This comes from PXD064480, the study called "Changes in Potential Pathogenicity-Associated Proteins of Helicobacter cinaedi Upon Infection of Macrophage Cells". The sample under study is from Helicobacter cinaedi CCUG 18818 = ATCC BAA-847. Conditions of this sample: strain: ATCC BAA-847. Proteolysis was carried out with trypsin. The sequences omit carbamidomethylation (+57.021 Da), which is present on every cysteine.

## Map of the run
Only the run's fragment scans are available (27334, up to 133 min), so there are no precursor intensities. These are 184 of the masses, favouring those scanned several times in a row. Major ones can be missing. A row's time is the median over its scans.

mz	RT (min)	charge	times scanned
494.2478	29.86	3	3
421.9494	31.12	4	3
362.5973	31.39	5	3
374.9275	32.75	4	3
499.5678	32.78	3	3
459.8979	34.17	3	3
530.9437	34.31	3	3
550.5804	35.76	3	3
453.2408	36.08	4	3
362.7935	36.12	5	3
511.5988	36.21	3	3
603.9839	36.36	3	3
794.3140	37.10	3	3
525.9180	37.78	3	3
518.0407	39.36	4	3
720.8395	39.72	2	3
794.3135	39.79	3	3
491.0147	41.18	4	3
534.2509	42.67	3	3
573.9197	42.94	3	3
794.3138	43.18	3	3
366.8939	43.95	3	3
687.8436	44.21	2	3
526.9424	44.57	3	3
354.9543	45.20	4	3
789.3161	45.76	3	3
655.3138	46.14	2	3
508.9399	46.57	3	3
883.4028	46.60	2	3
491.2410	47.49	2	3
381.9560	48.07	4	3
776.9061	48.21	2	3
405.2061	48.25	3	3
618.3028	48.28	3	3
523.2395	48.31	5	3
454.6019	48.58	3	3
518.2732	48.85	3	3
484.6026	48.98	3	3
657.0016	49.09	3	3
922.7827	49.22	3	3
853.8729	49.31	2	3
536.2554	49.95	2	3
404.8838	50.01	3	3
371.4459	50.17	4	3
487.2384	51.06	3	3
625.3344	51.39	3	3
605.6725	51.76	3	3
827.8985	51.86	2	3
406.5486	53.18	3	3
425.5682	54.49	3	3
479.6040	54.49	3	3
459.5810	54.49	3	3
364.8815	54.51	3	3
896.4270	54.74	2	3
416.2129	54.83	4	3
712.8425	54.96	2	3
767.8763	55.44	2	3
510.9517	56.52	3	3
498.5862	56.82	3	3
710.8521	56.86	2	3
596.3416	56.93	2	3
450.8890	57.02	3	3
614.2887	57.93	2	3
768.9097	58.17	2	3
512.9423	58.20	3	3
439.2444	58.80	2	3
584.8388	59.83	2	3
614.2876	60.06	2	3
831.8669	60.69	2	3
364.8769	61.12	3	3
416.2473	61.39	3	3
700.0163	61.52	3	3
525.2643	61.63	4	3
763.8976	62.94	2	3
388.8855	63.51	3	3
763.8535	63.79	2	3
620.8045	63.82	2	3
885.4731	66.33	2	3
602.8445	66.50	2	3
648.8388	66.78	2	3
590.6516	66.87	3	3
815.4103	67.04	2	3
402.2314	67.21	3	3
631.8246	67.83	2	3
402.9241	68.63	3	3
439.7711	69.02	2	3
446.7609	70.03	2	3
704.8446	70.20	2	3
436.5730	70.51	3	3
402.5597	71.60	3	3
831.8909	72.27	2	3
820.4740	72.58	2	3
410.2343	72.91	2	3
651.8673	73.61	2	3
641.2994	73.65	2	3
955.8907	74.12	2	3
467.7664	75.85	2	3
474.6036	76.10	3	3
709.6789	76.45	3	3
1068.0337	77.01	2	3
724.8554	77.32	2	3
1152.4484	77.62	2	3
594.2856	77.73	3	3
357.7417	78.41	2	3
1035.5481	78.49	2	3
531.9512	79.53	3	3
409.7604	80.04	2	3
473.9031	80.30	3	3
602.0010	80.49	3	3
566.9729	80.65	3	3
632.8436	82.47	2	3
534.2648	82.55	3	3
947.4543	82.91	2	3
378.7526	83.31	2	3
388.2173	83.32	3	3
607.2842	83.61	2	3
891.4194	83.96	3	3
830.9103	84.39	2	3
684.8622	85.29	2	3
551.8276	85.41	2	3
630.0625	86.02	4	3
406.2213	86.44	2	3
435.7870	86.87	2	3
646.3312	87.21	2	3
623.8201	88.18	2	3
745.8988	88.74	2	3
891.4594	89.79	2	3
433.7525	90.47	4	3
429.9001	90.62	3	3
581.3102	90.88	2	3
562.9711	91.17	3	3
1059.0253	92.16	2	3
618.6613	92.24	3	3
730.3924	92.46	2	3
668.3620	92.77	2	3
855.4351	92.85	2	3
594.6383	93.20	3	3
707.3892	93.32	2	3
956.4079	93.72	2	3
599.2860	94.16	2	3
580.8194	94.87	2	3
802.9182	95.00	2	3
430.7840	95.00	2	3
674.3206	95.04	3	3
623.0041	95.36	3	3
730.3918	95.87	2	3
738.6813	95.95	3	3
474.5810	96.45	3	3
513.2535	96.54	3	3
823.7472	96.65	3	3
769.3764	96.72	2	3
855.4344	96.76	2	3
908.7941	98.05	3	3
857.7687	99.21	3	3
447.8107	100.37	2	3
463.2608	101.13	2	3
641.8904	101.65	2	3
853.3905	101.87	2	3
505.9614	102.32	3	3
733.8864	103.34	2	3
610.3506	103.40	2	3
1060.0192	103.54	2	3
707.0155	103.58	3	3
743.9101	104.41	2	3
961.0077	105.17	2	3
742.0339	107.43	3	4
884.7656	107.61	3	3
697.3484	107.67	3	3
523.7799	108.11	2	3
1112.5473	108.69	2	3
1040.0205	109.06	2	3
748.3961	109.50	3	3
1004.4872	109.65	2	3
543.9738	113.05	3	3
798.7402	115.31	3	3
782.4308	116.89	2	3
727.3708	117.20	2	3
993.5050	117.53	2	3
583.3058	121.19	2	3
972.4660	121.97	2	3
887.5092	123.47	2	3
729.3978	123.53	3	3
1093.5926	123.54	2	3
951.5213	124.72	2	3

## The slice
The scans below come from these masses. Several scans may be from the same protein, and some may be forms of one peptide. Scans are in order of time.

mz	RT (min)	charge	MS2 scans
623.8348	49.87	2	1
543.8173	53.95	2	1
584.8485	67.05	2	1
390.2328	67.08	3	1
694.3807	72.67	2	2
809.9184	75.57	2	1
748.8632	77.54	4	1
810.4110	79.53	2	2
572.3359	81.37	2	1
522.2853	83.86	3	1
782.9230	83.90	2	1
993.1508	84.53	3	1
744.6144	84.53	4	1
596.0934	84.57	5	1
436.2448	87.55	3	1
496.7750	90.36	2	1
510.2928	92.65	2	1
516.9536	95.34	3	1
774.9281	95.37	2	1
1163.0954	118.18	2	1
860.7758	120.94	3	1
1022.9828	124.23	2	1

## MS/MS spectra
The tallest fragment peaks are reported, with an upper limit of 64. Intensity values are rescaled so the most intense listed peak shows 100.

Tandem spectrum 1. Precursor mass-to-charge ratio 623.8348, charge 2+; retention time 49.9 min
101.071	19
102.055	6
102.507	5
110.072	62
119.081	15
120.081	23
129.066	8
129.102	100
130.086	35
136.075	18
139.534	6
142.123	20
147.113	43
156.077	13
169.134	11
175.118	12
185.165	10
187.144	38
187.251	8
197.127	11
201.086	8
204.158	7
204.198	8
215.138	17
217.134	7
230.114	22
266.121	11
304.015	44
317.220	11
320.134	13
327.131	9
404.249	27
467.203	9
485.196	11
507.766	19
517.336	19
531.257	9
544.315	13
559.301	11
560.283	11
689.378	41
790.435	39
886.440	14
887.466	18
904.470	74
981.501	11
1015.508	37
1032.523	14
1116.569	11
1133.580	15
Fragment annotation: 129.102 = y1-H2O, 904.470 = y9, 147.113 = y1, 689.378 = y7, 790.435 = y8, 187.144 = a2, 1015.508 = y10-NH3, 130.086 = y1-NH3, 404.249 = y4, 230.114 = int TQ, 101.071 = immonium Q, 507.766 = y10-H2O 2+, 517.336 = y5, 215.138 = b2, 1133.580 = y11, 1032.523 = y10, 317.220 = y3, 1116.569 = y11-NH3, 197.127 = b2-H2O
Possible peptides:
- ITQNTGDLSGIK (0.99)

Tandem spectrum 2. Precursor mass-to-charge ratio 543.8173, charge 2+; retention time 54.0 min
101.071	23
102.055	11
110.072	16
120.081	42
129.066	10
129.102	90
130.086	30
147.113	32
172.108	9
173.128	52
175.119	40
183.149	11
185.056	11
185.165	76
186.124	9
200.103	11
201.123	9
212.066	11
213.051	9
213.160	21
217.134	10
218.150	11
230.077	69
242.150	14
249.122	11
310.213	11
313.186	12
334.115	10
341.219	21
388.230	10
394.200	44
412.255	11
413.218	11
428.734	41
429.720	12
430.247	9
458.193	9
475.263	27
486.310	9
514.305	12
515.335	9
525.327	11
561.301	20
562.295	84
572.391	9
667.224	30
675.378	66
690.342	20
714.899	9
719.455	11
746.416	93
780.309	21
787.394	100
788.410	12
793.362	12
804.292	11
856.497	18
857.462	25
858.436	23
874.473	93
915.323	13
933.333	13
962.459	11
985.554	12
Fragment annotation: 874.473 = y8, 746.416 = y7, 562.295 = y5, 185.165 = a2, 675.378 = y6, 428.734 = y8-H2O 2+, 175.119 = y1, 475.263 = y4, 101.071 = immonium Q, 341.219 = b3, 213.160 = b2, 313.186 = int IQA, 412.255 = b4, 388.230 = y3
Possible peptides:
- VIQALSSVNR (0.99)

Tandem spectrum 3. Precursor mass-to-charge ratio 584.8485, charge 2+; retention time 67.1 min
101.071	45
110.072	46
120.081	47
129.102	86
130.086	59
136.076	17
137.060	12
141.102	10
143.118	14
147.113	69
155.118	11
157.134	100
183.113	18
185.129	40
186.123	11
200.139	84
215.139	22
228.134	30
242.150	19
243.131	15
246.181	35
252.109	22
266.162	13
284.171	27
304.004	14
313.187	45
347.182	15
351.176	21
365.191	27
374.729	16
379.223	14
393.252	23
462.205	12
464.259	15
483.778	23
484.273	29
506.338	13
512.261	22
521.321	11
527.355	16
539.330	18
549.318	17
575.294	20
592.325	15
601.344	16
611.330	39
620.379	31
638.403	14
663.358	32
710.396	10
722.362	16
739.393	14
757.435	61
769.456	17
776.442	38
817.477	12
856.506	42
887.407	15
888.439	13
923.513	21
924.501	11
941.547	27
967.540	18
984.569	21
Fragment annotation: 157.134 = a2, 129.102 = y1-H2O, 200.139 = int QV-CO, 147.113 = y1, 757.435 = y6, 130.086 = y1-NH3, 120.081 = immonium F, 110.072 = immonium H, 313.187 = b3, 101.071 = immonium Q, 856.506 = y7, 185.129 = b2, 776.442 = b7, 246.181 = y2, 663.358 = b6, 620.379 = y5, 228.134 = int QV, 484.273 = y8-NH3 2+, 365.191 = int QVH, 393.252 = y3, 512.261 = int HNIF, 252.109 = int HN, 984.569 = y8, 923.513 = b8, 351.176 = int VHN, 242.150 = int LQ, 967.540 = y8-NH3, 549.318 = b5, 379.223 = y6 2+, 506.338 = y4, 521.321 = a5
Possible peptides:
- ALQVHNIFVK (0.99)

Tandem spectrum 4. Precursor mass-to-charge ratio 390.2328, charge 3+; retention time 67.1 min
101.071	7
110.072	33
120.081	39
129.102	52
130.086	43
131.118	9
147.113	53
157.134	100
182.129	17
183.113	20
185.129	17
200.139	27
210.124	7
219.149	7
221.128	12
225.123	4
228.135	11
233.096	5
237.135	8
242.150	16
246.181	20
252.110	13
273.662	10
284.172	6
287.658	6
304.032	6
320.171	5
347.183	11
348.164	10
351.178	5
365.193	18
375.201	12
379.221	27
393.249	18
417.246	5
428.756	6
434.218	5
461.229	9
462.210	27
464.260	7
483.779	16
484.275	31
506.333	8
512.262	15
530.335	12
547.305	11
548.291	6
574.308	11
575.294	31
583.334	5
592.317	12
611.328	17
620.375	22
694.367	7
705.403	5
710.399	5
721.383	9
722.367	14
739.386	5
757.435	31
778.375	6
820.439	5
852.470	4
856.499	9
Same neutral mass as scan 3, at another charge and at about the same time. Recurring here: that scan's y1, y2, y3, y4, y5, y6, y6 2+ and y7.
Fragment annotation: 157.134 = a2, 147.113 = y1, 129.102 = y1-H2O, 130.086 = y1-NH3, 120.081 = immonium F, 110.072 = immonium H, 484.275 = y8-NH3 2+, 757.435 = y6, 200.139 = int QV-CO, 379.221 = y6 2+, 620.375 = y5, 246.181 = y2, 393.249 = y3, 365.193 = int QVH, 185.129 = b2, 242.150 = int LQ, 512.262 = int HNIF, 252.110 = int HN, 375.201 = int NIF, 228.135 = int QV, 856.499 = y7, 506.333 = y4, 237.135 = int VH, 101.071 = immonium Q, 464.260 = int VHNI, 428.756 = y7 2+, 351.178 = int VHN
Possible peptides:
- ALQVHNIFVK (0.99)

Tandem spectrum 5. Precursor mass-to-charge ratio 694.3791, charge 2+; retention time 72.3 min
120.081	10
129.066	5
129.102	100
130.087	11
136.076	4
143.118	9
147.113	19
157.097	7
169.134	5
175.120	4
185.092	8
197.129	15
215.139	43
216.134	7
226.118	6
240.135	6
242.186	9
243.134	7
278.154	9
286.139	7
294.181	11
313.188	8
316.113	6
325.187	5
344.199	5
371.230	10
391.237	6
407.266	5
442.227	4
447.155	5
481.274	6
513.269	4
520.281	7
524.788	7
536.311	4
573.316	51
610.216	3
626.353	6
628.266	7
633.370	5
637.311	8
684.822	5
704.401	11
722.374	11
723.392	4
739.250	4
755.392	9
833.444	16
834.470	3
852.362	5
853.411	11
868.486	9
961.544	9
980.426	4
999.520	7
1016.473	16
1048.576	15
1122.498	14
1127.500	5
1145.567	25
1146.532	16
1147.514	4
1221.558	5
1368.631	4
Fragment annotation: 129.102 = y1-H2O, 573.316 = y10 2+, 215.139 = a2, 147.113 = y1, 833.444 = y7, 1048.576 = y9, 704.401 = y6, 130.087 = y1-NH3, 961.544 = y8, 278.154 = y2, 755.392 = b7, 868.486 = b8, 313.188 = int PSK, 243.134 = b2, 520.281 = y4, 524.788 = y9 2+, 481.274 = y8 2+, 391.237 = y3, 626.353 = int PSKEAI, 633.370 = y5, 442.227 = int PSKE, 513.269 = int PSKEA
Possible peptides:
- EIPSKEAIELMK (0.99)
Apparently also in the isolation window: IKEYMGEEIFK [z=2] - 242.186 = b2, 294.181 = y2, 371.230 = b3, 407.266 = y3, 536.311 = y4, 722.374 = y6, 853.411 = y7, 1016.473 = y8

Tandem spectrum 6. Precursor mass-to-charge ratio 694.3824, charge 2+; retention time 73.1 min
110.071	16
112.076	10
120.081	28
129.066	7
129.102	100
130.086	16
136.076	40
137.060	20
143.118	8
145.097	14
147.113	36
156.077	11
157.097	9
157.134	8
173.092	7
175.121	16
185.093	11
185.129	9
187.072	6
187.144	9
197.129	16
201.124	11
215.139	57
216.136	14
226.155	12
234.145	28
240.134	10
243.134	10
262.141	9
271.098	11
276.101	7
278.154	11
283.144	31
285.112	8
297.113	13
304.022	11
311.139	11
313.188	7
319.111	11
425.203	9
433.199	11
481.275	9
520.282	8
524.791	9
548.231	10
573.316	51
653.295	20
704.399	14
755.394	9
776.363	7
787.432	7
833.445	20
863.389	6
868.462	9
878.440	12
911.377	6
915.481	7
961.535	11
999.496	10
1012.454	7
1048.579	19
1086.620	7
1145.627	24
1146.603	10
The same precursor as scan 5. Shared peaks include that scan's y4, y6, y7, y8, y8 2+, y9, y9 2+ and y10 2+.
Fragment annotation: 129.102 = y1-H2O, 215.139 = a2, 573.316 = y10 2+, 147.113 = y1, 1145.627 = y10, 833.445 = y7, 1048.579 = y9, 130.086 = y1-NH3, 704.399 = y6, 961.535 = y8, 278.154 = y2, 243.134 = b2, 481.275 = y8 2+, 755.394 = b7, 524.791 = y9 2+, 520.282 = y4, 313.188 = int PSK
Possible peptides:
- EIPSKEAIELMK (0.99)

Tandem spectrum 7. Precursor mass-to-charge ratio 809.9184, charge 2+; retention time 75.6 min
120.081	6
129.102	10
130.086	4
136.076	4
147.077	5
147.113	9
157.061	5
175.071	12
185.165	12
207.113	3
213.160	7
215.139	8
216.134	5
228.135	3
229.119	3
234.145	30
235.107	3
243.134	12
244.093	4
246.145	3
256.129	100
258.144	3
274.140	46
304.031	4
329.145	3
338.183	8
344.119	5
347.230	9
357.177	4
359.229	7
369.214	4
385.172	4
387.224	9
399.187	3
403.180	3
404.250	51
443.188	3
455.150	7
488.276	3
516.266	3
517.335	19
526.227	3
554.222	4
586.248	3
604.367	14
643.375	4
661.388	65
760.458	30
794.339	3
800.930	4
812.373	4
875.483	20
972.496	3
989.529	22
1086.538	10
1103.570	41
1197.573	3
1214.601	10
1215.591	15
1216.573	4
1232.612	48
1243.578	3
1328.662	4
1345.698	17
Fragment annotation: 256.129 = b3-H2O, 661.388 = y7, 404.250 = y4, 1232.612 = y12, 274.140 = b3, 1103.570 = y11, 234.145 = y2, 760.458 = y8, 989.529 = y10, 875.483 = y9, 517.335 = y5, 1345.698 = y13, 1215.591 = b12, 604.367 = y6, 175.071 = b2, 185.165 = int VI-CO, 243.134 = int IE, 1086.538 = y11-NH3, 1214.601 = y12-H2O, 129.102 = y1-H2O, 387.224 = b4, 347.230 = y3, 147.113 = y1, 215.139 = int IE-CO, 359.229 = a4, 213.160 = int VI, 216.134 = y2-H2O, 147.077 = a2, 344.119 = int NND, 157.061 = b2-H2O, 130.086 = y1-NH3, 244.093 = int EN, 369.214 = b4-H2O, 357.177 = int IEN, 643.375 = y7-H2O, 1328.662 = y13-NH3, 443.188 = int NNDV, 516.266 = b5, 1197.573 = b12-H2O, 972.496 = y10-NH3, 246.145 = a3, 329.145 = int NDV, 258.144 = int GSI
Possible peptides:
- SSVIENNDVGSIGLSK (0.99)

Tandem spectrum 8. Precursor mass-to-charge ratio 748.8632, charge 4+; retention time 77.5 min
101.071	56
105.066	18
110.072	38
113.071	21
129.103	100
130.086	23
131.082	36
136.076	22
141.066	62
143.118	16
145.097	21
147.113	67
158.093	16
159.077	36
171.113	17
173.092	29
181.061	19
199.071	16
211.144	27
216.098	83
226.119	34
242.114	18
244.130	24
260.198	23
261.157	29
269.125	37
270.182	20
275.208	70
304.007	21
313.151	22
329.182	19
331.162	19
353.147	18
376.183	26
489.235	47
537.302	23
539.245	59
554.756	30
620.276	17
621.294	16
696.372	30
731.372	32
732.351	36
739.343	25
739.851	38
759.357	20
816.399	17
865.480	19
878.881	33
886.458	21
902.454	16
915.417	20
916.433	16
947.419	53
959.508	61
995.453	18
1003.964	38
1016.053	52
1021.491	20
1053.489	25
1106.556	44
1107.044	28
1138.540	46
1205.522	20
Fragment annotation: 129.103 = y1-H2O, 275.208 = y2, 147.113 = y1, 141.066 = b2-H2O, 101.071 = immonium Q, 947.419 = y16 2+, 1138.540 = y20 2+, 1003.964 = y17 2+, 110.072 = immonium H, 269.125 = b3-H2O, 159.077 = b2, 131.082 = a2, 226.119 = int ATA-H2O, 878.881 = y15 2+, 1053.489 = y18 2+, 244.130 = int ATA, 130.086 = y1-NH3, 537.302 = y4, 136.076 = immonium Y, 886.458 = b10, 915.417 = y16-CH4SO 2+, 1205.522 = y9, 759.357 = y20 3+, 1021.491 = y18-CH4SO 2+, 270.182 = int VGL, 329.182 = int TAVG, 331.162 = int SATA, 995.453 = y17-NH3 2+, 902.454 = y25 3+
Possible peptides:
- GTQSATAVGLVLHGAGQHTNYEM(+15.99)DFDKK at M+1 (0.90)

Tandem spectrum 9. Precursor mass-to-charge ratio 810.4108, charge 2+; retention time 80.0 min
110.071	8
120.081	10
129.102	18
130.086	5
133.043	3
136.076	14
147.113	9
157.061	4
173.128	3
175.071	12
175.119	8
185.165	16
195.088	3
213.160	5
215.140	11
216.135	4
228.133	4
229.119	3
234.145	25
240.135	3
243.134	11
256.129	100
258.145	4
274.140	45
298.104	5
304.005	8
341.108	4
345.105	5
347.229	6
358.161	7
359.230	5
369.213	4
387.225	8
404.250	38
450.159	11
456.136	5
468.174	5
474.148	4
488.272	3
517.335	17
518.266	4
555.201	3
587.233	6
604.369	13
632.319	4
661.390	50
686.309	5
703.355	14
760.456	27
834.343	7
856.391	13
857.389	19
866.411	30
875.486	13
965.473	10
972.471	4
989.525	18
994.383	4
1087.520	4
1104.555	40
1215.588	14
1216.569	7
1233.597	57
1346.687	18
Compared with scan 7, this peptide measures about 0.98 Da heavier. The peaks in common include scan 7's y3, y4, y5, y6, y7, y8, y9 and y10. Shifted by that mass: scan 7's b12 to 1216.569, y11 to 1104.555, y12 to 1233.597, y13 to 1346.687.
Fragment annotation: 256.129 = b3-H2O, 1233.597 = y12, 661.390 = y7, 274.140 = b3, 1104.555 = y11, 404.250 = y4, 760.456 = y8, 234.145 = y2, 1346.687 = y13, 129.102 = y1-H2O, 989.525 = y10, 517.335 = y5, 185.165 = int VI-CO, 1215.588 = y12-H2O, 604.369 = y6, 875.486 = y9, 175.071 = b2, 243.134 = int IE, 215.140 = int IE-CO, 147.113 = y1, 387.225 = b4, 358.161 = int IEN(+0.98), 1216.569 = b12, 347.229 = y3, 359.230 = a4, 345.105 = int N(+0.98)ND, 213.160 = int VI, 130.086 = y1-NH3, 369.213 = b4-H2O, 157.061 = b2-H2O, 216.135 = y2-H2O, 474.148 = int EN(+0.98)ND, 1087.520 = y11-NH3, 258.145 = int GSI, 240.135 = int GSI-H2O
Possible peptides:
- SSVIEN(+0.98)NDVGSIGLSK (0.98)

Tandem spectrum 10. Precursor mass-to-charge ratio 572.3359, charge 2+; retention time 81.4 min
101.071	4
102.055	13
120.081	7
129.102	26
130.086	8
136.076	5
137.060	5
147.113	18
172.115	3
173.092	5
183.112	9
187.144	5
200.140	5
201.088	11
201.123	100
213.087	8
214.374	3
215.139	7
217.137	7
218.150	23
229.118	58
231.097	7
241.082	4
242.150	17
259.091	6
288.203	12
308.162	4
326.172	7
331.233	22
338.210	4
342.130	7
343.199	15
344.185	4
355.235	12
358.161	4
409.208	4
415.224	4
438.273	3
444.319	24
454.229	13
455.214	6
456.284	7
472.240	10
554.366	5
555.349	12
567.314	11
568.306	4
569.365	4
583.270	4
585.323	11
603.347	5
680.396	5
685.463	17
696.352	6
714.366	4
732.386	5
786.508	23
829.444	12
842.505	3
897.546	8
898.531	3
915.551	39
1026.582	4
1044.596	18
Fragment annotation: 201.123 = a2, 229.118 = b2, 915.551 = y8, 129.102 = y1-H2O, 444.319 = y4, 786.508 = y7, 218.150 = y2, 331.233 = y3, 1044.596 = y9, 147.113 = y1, 242.150 = int LQ, 685.463 = y6, 343.199 = int TLQ, 102.055 = immonium E, 555.349 = y5-NH3, 355.235 = int LQL, 472.240 = int ETLQ, 897.546 = y8-H2O, 130.086 = y1-NH3, 213.087 = int ET-H2O, 231.097 = int ET, 215.139 = int TL, 456.284 = int TLQL, 259.091 = int EE, 200.140 = y2-H2O, 187.144 = int TL-CO, 358.161 = b3, 241.082 = int EE-H2O, 1026.582 = y9-H2O, 101.071 = immonium Q, 898.531 = y8-NH3
Possible peptides:
- VEETLQLLAK (0.99)

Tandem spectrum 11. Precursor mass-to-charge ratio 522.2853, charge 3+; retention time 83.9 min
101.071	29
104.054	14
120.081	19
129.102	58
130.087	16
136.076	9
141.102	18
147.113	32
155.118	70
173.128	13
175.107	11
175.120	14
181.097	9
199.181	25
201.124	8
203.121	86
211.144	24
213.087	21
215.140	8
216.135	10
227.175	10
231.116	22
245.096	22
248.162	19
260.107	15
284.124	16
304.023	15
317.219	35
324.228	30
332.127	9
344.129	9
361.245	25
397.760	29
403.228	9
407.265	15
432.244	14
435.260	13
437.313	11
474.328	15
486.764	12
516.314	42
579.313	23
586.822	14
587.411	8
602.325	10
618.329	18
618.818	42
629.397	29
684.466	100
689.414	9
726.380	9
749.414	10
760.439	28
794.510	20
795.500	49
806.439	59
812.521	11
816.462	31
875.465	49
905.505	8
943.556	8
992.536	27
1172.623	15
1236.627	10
Fragment annotation: 806.439 = y8, 129.102 = y1-H2O, 618.818 = y12 2+, 317.219 = y3, 147.113 = y1, 992.536 = y10, 579.313 = y5, 120.081 = immonium F, 130.087 = y1-NH3, 1172.623 = y12-CH4SO, 586.822 = y12-CH4SO 2+, 432.244 = y4, 104.054 = immonium M, 173.128 = a2, 749.414 = y7, 1236.627 = y12, 726.380 = y14 2+, 332.127 = int PM(+15.99)S, 905.505 = y9, 201.124 = b2
Possible peptides:
- ISKPM(+15.99)SVGGLFDGLK (0.99)
Apparently also in the isolation window: VMQPLLLTK [z=2] - 231.116 = b2, 248.162 = y2, 361.245 = y3, 474.328 = y4, 587.411 = y5, 684.466 = y6, 812.521 = y7, 943.556 = y8

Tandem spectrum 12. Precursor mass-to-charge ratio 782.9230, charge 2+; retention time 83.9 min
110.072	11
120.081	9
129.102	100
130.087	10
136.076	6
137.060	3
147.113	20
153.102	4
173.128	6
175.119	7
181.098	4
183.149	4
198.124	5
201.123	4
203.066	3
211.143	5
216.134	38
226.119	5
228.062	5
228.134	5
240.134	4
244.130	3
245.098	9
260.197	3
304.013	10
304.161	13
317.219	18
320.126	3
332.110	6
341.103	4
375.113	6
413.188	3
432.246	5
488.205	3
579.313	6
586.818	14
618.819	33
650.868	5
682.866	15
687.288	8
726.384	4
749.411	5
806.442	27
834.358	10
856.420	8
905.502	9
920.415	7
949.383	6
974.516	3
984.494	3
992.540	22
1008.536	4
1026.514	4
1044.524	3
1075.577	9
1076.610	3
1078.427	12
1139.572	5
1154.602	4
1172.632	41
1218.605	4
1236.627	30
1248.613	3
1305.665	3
The same neutral mass as scan 11, in a different charge state and at about the same time. Recurring here: scan 11's y5, y7, y8, y9, y10, y12, y12 2+ and y14 2+.
Fragment annotation: 129.102 = y1-H2O, 1172.632 = y12-CH4SO, 618.819 = y12 2+, 1236.627 = y12, 806.442 = y8, 992.540 = y10, 147.113 = y1, 317.219 = y3, 682.866 = y13 2+, 586.818 = y12-CH4SO 2+, 130.087 = y1-NH3, 1075.577 = y11-CH4SO, 905.502 = y9, 120.081 = immonium F, 856.420 = b9-NH3, 173.128 = a2, 579.313 = y5, 749.411 = y7, 432.246 = y4, 1139.572 = y11, 650.868 = y13-CH4SO 2+, 226.119 = int SVG-H2O, 228.134 = int GGL, 1218.605 = y12-H2O, 726.384 = y14 2+, 201.123 = b2, 1305.665 = b13, 1248.613 = b12, 260.197 = y2, 974.516 = y10-H2O, 320.126 = int FDG, 244.130 = int SVG
Possible peptides:
- ISKPM(+15.99)SVGGLFDGLK (0.99)

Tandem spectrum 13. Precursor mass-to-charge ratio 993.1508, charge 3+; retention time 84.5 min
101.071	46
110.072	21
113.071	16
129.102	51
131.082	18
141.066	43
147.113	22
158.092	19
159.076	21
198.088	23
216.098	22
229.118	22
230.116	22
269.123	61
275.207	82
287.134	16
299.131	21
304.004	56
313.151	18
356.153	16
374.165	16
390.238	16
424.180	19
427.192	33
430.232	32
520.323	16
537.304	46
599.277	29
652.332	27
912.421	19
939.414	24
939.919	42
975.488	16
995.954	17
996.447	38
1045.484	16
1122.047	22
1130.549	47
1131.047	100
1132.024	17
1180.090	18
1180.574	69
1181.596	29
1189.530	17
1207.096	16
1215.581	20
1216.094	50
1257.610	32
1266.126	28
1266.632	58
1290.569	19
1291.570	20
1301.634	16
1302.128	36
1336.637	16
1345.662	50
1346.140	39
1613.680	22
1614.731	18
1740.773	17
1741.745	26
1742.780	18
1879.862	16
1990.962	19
Fragment annotation: 1131.047 = y20 2+ isotope, 275.207 = y2, 269.123 = b3-H2O, 1266.632 = y23 2+ isotope, 129.102 = y1-H2O, 1130.549 = y20 2+, 537.304 = y4, 101.071 = immonium Q, 141.066 = b2-H2O, 939.919 = y16 2+ isotope, 996.447 = y17 2+ isotope, 1302.128 = y24 2+ isotope, 427.192 = b5-H2O, 1257.610 = y23-NH3 2+, 599.277 = b7-H2O, 1266.126 = y23 2+, 652.332 = y5, 939.414 = y16 2+, 198.088 = int QS-H2O, 230.116 = int TQ, 1122.047 = y20-NH3 2+, 216.098 = int QS, 147.113 = y1, 110.072 = immonium H, 159.076 = b2, 1291.570 = y10 isotope, 1215.581 = y22 2+, 1290.569 = y10, 912.421 = y7, 131.082 = a2, 1180.090 = y21 2+, 1189.530 = y9, 1740.773 = y15, 995.954 = y17 2+, 1301.634 = y24 2+, 287.134 = b3, 1045.484 = y18 2+, 356.153 = b4-H2O, 374.165 = b4, 1336.637 = y25-NH3 2+, 1207.096 = y22-NH3 2+, 390.238 = y3
Possible peptides:
- GTQSATAVGLVLHGAGQHTNYEMDFDKK at M+2 (0.70)
- GTQSATAVGLVLHGAGQ(+0.98)HTNYEMDFDKK at M+1 (0.25)

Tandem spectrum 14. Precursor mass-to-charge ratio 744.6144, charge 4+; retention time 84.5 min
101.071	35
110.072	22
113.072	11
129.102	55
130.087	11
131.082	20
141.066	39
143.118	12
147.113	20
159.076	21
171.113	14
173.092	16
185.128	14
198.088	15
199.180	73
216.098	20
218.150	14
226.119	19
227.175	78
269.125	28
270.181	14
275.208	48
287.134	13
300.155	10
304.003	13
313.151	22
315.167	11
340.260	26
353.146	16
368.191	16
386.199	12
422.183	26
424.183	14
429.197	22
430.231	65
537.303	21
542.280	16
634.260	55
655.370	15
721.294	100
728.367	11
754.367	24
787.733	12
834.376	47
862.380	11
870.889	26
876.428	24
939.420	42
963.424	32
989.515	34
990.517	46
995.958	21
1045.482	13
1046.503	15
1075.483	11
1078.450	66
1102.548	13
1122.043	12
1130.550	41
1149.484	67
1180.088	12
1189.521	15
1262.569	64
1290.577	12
Fragment annotation: 129.102 = y1-H2O, 275.208 = y2, 939.420 = y16 2+, 1130.550 = y20 2+, 141.066 = b2-H2O, 101.071 = immonium Q, 269.125 = b3-H2O, 870.889 = y15 2+, 110.072 = immonium H, 995.958 = y17 2+, 159.076 = b2, 537.303 = y4, 131.082 = a2, 147.113 = y1, 1189.521 = y9, 270.181 = int VGL, 1045.482 = y18 2+, 287.134 = b3, 1290.577 = y10, 1180.088 = y21 2+, 1122.043 = y20-NH3 2+, 1075.483 = y8, 862.380 = y15-NH3 2+, 130.087 = y1-NH3
Possible peptides:
- GTQSATAVGLVLHGAGQHTNYEMDFDKK (0.99)
Apparently also in the isolation window: IILADEISPDSCR [z=2] - 227.175 = b2, 340.260 = b3, 422.183 = y3, 634.260 = y5, 655.370 = b6, 721.294 = y6, 834.376 = y7, 963.424 = y8, 1078.450 = y9, 1149.484 = y10, 1262.569 = y11

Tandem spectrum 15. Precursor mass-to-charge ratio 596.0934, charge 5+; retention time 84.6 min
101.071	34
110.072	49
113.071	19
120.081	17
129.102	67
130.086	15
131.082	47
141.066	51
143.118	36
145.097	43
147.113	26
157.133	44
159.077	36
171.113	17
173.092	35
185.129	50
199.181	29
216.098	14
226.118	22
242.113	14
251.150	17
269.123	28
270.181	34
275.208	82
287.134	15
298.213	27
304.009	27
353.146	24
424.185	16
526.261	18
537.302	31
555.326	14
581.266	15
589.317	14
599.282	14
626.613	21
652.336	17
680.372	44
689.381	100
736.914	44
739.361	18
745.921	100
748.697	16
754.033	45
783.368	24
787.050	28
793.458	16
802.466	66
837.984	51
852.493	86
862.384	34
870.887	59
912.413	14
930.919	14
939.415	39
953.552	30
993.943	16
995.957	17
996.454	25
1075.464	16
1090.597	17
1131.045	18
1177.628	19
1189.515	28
Fragment annotation: 275.208 = y2, 129.102 = y1-H2O, 870.887 = y15 2+, 141.066 = b2-H2O, 110.072 = immonium H, 131.082 = a2, 754.033 = y20 3+, 939.415 = y16 2+, 159.077 = b2, 270.181 = int VGL, 101.071 = immonium Q, 862.384 = y15-NH3 2+, 537.302 = y4, 787.050 = y21 3+, 1189.515 = y9, 269.123 = b3-H2O, 147.113 = y1, 996.454 = y17 2+ isotope, 783.368 = y6, 626.613 = y16 3+, 652.336 = y5, 120.081 = immonium F, 995.957 = y17 2+, 1075.464 = y8, 130.086 = y1-NH3, 287.134 = b3, 599.282 = b7-H2O, 912.413 = y7
Possible peptides:
- GTQSATAVGLVLHGAGQHTNYEMDFDKK at M+1 (0.99)

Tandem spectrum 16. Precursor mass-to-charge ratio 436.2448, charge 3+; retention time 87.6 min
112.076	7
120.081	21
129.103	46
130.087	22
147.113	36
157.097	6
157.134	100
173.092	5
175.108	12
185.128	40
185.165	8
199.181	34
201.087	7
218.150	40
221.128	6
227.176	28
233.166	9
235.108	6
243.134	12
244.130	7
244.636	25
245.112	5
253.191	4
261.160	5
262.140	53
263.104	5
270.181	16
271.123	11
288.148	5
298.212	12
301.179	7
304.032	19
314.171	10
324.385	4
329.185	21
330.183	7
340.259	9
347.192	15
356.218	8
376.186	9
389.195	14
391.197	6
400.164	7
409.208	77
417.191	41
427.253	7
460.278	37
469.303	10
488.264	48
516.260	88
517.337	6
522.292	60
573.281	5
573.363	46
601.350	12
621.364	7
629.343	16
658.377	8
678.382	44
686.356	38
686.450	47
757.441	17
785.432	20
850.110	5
Fragment annotation: 516.260 = b4, 409.208 = y3, 522.292 = y4, 262.140 = y2, 488.264 = a4, 129.103 = y1-H2O, 678.382 = y6, 417.191 = b3, 147.113 = y1, 130.087 = y1-NH3, 120.081 = immonium F, 785.432 = b7, 757.441 = a7, 270.181 = int VIG, 629.343 = b5, 389.195 = a3, 601.350 = a5, 271.123 = b2-NH3, 233.166 = int IF-CO, 376.186 = int IFD, 244.130 = y2-H2O, 621.364 = y5, 400.164 = b3-NH3, 235.108 = int FD-CO, 391.197 = y3-H2O, 157.097 = int GV, 261.160 = int IF, 288.148 = b2, 245.112 = y2-NH3, 263.104 = int FD
Possible peptides:
- MREVIGVIFDK (0.99)
Apparently also in the isolation window: ALLLLEAK [z=2] - 185.128 = b2, 218.150 = y2, 298.212 = b3, 347.192 = y3, 460.278 = y4, 573.363 = y5

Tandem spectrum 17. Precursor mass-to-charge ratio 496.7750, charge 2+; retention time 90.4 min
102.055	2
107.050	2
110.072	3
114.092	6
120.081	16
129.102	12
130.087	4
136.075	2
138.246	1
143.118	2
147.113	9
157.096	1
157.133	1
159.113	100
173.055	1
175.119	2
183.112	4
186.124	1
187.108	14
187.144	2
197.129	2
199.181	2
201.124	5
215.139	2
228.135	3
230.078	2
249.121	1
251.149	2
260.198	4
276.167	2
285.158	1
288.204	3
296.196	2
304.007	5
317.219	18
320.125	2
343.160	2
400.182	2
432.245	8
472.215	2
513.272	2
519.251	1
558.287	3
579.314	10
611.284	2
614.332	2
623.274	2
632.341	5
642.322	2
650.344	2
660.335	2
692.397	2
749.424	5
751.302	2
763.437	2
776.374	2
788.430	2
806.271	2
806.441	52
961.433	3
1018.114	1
Against scan 12, the neutral mass is about 572.30 Da lighter. The peaks in common include scan 12's y1, y2, y3, y4, y5, y7 and y8.
Fragment annotation: 159.113 = a2, 806.441 = y8, 317.219 = y3, 120.081 = immonium F, 187.108 = b2, 129.102 = y1-H2O, 579.314 = y5, 147.113 = y1, 432.245 = y4, 749.424 = y7, 260.198 = y2, 130.087 = y1-NH3, 228.135 = int GGL, 320.125 = int FDG, 692.397 = y6, 788.430 = y8-H2O, 157.096 = int VG, 173.055 = int DG
Possible peptides:
- SVGGLFDGLK (0.99)

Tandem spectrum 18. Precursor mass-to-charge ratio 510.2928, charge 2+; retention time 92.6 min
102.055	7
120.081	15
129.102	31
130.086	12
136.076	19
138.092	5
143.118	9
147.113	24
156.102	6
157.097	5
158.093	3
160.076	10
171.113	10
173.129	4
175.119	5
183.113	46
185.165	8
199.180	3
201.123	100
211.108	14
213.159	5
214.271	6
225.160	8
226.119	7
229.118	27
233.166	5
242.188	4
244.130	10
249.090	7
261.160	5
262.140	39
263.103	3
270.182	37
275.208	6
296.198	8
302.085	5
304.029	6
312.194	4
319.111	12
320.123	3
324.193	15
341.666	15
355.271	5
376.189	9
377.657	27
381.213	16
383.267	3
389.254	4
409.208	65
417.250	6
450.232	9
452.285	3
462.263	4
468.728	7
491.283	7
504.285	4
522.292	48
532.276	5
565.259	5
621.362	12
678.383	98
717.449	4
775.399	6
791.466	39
Relative to scan 16, this peptide measures about 287.14 Da lighter. Recurring here: scan 16's y1, y2, y3, y4, y5 and y6. Shifted by that mass: that scan's b4 to 229.118 (b2 here).
Fragment annotation: 201.123 = a2, 678.383 = y6, 409.208 = y3, 522.292 = y4, 262.140 = y2, 791.466 = y7, 270.182 = int VIG, 129.102 = y1-H2O, 229.118 = b2, 147.113 = y1, 381.213 = b4-H2O, 324.193 = b3-H2O, 120.081 = immonium F, 211.108 = b2-H2O, 621.362 = y5, 130.086 = y1-NH3, 244.130 = y2-H2O, 171.113 = int IG, 143.118 = int IG-CO, 376.189 = int IFD, 185.165 = int VI-CO, 102.055 = a1, 417.250 = int GVIF, 233.166 = int IF-CO, 213.159 = int VI, 157.097 = int GV, 261.160 = int IF, 504.285 = y4-H2O, 263.103 = int FD, 383.267 = int IGVI
Possible peptides:
- EVIGVIFDK (0.99)

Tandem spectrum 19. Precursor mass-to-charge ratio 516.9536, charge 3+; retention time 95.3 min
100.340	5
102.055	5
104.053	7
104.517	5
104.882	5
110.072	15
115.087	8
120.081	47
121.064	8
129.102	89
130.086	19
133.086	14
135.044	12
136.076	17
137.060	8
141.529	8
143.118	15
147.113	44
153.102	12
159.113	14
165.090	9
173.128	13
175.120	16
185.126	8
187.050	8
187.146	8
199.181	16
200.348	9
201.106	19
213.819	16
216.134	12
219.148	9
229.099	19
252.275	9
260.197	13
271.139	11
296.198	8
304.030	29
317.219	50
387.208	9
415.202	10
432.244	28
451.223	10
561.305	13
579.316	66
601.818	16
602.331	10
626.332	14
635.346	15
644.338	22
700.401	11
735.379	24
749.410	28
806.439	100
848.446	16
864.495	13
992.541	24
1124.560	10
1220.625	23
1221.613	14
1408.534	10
Against scan 12, this peptide measures about 15.99 Da lighter. Shared peaks include scan 12's y1, y2, y3, y4, y5, y7, y8 and y10. Moved by the same mass: scan 12's y12 to 1220.625.
Fragment annotation: 806.439 = y8, 129.102 = y1-H2O, 579.316 = y5, 317.219 = y3, 120.081 = immonium F, 147.113 = y1, 749.410 = y7, 432.244 = y4, 992.541 = y10, 1220.625 = y12, 644.338 = b6, 130.086 = y1-NH3, 201.106 = int PM-CO, 229.099 = int PM, 601.818 = y12-H2O 2+, 626.332 = b6-H2O, 159.113 = y3 2+, 260.197 = y2, 173.128 = a2, 561.305 = y5-H2O, 216.134 = int SK, 415.202 = int PMSV, 104.053 = immonium M
Possible peptides:
- ISKPMSVGGLFDGLK (0.99)

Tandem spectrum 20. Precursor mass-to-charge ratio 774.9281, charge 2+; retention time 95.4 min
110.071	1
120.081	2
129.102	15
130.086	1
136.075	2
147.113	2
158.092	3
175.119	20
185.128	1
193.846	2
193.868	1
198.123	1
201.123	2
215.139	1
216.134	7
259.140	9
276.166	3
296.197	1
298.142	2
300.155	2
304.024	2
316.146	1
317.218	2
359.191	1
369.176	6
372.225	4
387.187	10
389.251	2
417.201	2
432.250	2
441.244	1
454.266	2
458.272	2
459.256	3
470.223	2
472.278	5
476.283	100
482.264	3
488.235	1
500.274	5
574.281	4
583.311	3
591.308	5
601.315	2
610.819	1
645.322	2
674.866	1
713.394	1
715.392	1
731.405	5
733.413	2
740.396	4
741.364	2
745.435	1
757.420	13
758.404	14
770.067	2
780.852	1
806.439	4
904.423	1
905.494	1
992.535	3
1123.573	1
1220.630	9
The same neutral mass as scan 19, at another charge and at about the same time. The peaks in common include that scan's y1, y3, y4, y8, y10 and y12.
Fragment annotation: 129.102 = y1-H2O, 1220.630 = y12, 731.405 = y7-H2O, 806.439 = y8, 992.535 = y10, 317.218 = y3, 645.322 = b13 2+, 147.113 = y1, 201.123 = b2, 432.250 = y4, 120.081 = immonium F, 674.866 = y13 2+, 610.819 = y12 2+, 1123.573 = y11, 130.086 = y1-NH3, 905.494 = y9
Possible peptides:
- ISKPMSVGGLFDGLK (0.90)

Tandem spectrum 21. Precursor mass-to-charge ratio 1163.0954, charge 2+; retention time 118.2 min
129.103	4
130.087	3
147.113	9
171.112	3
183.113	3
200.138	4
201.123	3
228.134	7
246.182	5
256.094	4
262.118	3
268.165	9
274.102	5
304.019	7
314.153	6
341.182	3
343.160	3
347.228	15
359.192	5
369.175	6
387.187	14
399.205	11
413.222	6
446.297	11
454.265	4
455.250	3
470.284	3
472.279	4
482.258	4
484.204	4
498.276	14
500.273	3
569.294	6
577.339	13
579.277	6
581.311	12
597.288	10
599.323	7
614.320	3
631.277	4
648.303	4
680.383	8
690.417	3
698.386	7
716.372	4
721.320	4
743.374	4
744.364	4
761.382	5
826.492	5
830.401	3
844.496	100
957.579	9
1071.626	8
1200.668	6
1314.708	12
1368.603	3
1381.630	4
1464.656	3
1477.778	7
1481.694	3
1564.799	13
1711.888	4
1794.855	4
Fragment annotation: 844.496 = y8, 347.228 = y3, 387.187 = b4, 498.276 = int PGLMV, 1564.799 = y14, 577.339 = y5, 1314.708 = y12, 446.297 = y4, 399.205 = int PGLM, 597.288 = b6-NH3, 268.165 = int IPG, 957.579 = y9, 147.113 = y1, 1071.626 = y10, 1477.778 = y13, 599.323 = int PGLMVT, 228.134 = int LN, 1200.668 = y11, 369.175 = b4-H2O, 274.102 = int GTD, 761.382 = b7, 359.192 = a4, 246.182 = y2, 826.492 = y8-H2O, 129.103 = y1-H2O, 1711.888 = y15, 472.279 = a5, 744.364 = b7-NH3, 482.258 = b5-H2O, 200.138 = int LN-CO, 743.374 = b7-H2O, 256.094 = int GTD-H2O, 1481.694 = b13, 690.417 = y6, 614.320 = b6, 343.160 = int DLN, 171.112 = b2, 830.401 = b8-H2O, 130.087 = y1-NH3, 1464.656 = b13-NH3, 262.118 = int NF, 500.273 = b5, 183.113 = int VT-H2O, 201.123 = int VT, 1368.603 = b12
Possible peptides:
- IGTDLNFSYNENIPGLMVTVK (0.99)

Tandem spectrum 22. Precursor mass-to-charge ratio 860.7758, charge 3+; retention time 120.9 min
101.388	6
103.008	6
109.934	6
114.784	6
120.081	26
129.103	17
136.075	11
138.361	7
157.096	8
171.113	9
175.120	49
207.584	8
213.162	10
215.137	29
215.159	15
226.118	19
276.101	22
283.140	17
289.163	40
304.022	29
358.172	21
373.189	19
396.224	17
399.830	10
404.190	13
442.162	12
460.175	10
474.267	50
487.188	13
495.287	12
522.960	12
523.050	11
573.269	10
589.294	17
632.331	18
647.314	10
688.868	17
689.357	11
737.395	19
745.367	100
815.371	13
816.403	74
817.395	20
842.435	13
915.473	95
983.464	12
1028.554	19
Fragment annotation: 745.367 = y7, 915.473 = y9, 816.403 = y8, 175.120 = y1, 289.163 = y3, 215.137 = a2, 226.118 = int PQ, 373.189 = y7 2+, 1028.554 = y10, 283.140 = int PQG, 396.224 = int IPQG, 404.190 = y4, 213.162 = int IV, 171.113 = int GI
Possible peptides:
- EIPQGIVNQLEDGGTIVAPMLDGGR at M+1 (0.85)

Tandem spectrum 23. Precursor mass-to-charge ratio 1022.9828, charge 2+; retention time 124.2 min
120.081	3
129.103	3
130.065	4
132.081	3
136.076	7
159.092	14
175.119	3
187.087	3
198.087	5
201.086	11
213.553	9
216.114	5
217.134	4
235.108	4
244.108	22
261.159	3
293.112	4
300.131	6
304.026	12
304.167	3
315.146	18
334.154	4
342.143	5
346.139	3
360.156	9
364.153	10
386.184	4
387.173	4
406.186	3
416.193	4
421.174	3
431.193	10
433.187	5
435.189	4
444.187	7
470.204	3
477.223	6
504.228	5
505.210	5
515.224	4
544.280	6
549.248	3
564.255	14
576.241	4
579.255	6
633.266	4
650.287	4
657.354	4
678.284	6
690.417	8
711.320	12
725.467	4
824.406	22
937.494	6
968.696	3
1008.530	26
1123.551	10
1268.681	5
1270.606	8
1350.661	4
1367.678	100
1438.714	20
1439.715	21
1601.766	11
Fragment annotation: 1367.678 = y12, 1008.530 = y9, 244.108 = b2, 824.406 = y7, 1439.715 = y13 isotope, 1438.714 = y13, 315.146 = b3, 159.092 = immonium W, 564.255 = y5, 711.320 = y6, 201.086 = int AE, 1601.766 = y14, 1123.551 = y10, 431.193 = int APFD, 360.156 = int PFD, 136.076 = immonium Y, 444.187 = b4, 544.280 = int PFDAI, 477.223 = y4, 937.494 = y8, 678.284 = b6, 216.114 = a2, 1350.661 = y12-NH3, 416.193 = a4, 293.112 = int EY, 435.189 = int AEYA, 235.108 = int YA, 261.159 = int LF, 175.119 = y1, 406.186 = y3, 120.081 = immonium F
Possible peptides:
- GWAEYAPFDAILFSACAR (0.99)

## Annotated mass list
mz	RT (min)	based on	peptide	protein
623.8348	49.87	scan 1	ITQNTGDLSGIK	ftsA
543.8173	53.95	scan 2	VIQALSSVNR	pcm
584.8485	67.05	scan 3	ALQVHNIFVK	pcm
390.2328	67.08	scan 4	ALQVHNIFVK	pcm
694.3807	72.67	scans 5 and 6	EIPSKEAIELMK	flaG
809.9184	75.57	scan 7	SSVIENNDVGSIGLSK	ftsA
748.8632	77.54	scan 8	GTQSATAVGLVLHGAGQHTNYEM(+15.99)DFDKK at M+1	ftsA
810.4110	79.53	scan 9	SSVIEN(+0.98)NDVGSIGLSK	ftsA
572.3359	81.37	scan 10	VEETLQLLAK	ftsA
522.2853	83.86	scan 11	ISKPM(+15.99)SVGGLFDGLK	ftsA
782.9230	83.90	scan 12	ISKPM(+15.99)SVGGLFDGLK	ftsA
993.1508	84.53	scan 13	GTQSATAVGLVLHGAGQHTNYEMDFDKK at M+2 (uncertain)	ftsA
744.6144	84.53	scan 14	GTQSATAVGLVLHGAGQHTNYEMDFDKK	ftsA
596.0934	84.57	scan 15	GTQSATAVGLVLHGAGQHTNYEMDFDKK at M+1	ftsA
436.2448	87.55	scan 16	MREVIGVIFDK	flaG
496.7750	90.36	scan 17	SVGGLFDGLK	ftsA
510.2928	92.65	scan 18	EVIGVIFDK	flaG
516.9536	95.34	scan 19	ISKPMSVGGLFDGLK	ftsA
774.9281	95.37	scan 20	ISKPMSVGGLFDGLK	ftsA
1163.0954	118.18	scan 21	IGTDLNFSYNENIPGLMVTVK	flaG
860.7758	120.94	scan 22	EIPQGIVNQLEDGGTIVAPMLDGGR at M+1	pcm
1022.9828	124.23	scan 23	GWAEYAPFDAILFSACAR	pcm

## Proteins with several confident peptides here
- Scans 1, 7, 8, 9, 10, 11, 12, 13, 14, 15, 17, 19 and 20: 6 peptides of Cell division protein FtsA (ftsA, A0ABN0B8A8). These scans cover residues 302-311, 353-395, 401-416 and 428-439 of its 461 residues.
- Scans 2, 3, 4, 22 and 23: 4 peptides of Protein-L-isoaspartate O-methyltransferase (pcm, A0AAI8ML11). These scans cover residues 23-32, 119-128 and 135-177 of its 210 residues.
- Scans 5, 6, 16, 18 and 21: 4 peptides of FlaG protein (flaG, A0AAI8MP65). These scans cover residues 75-95, 105-116 and 118-128 of its 130 residues.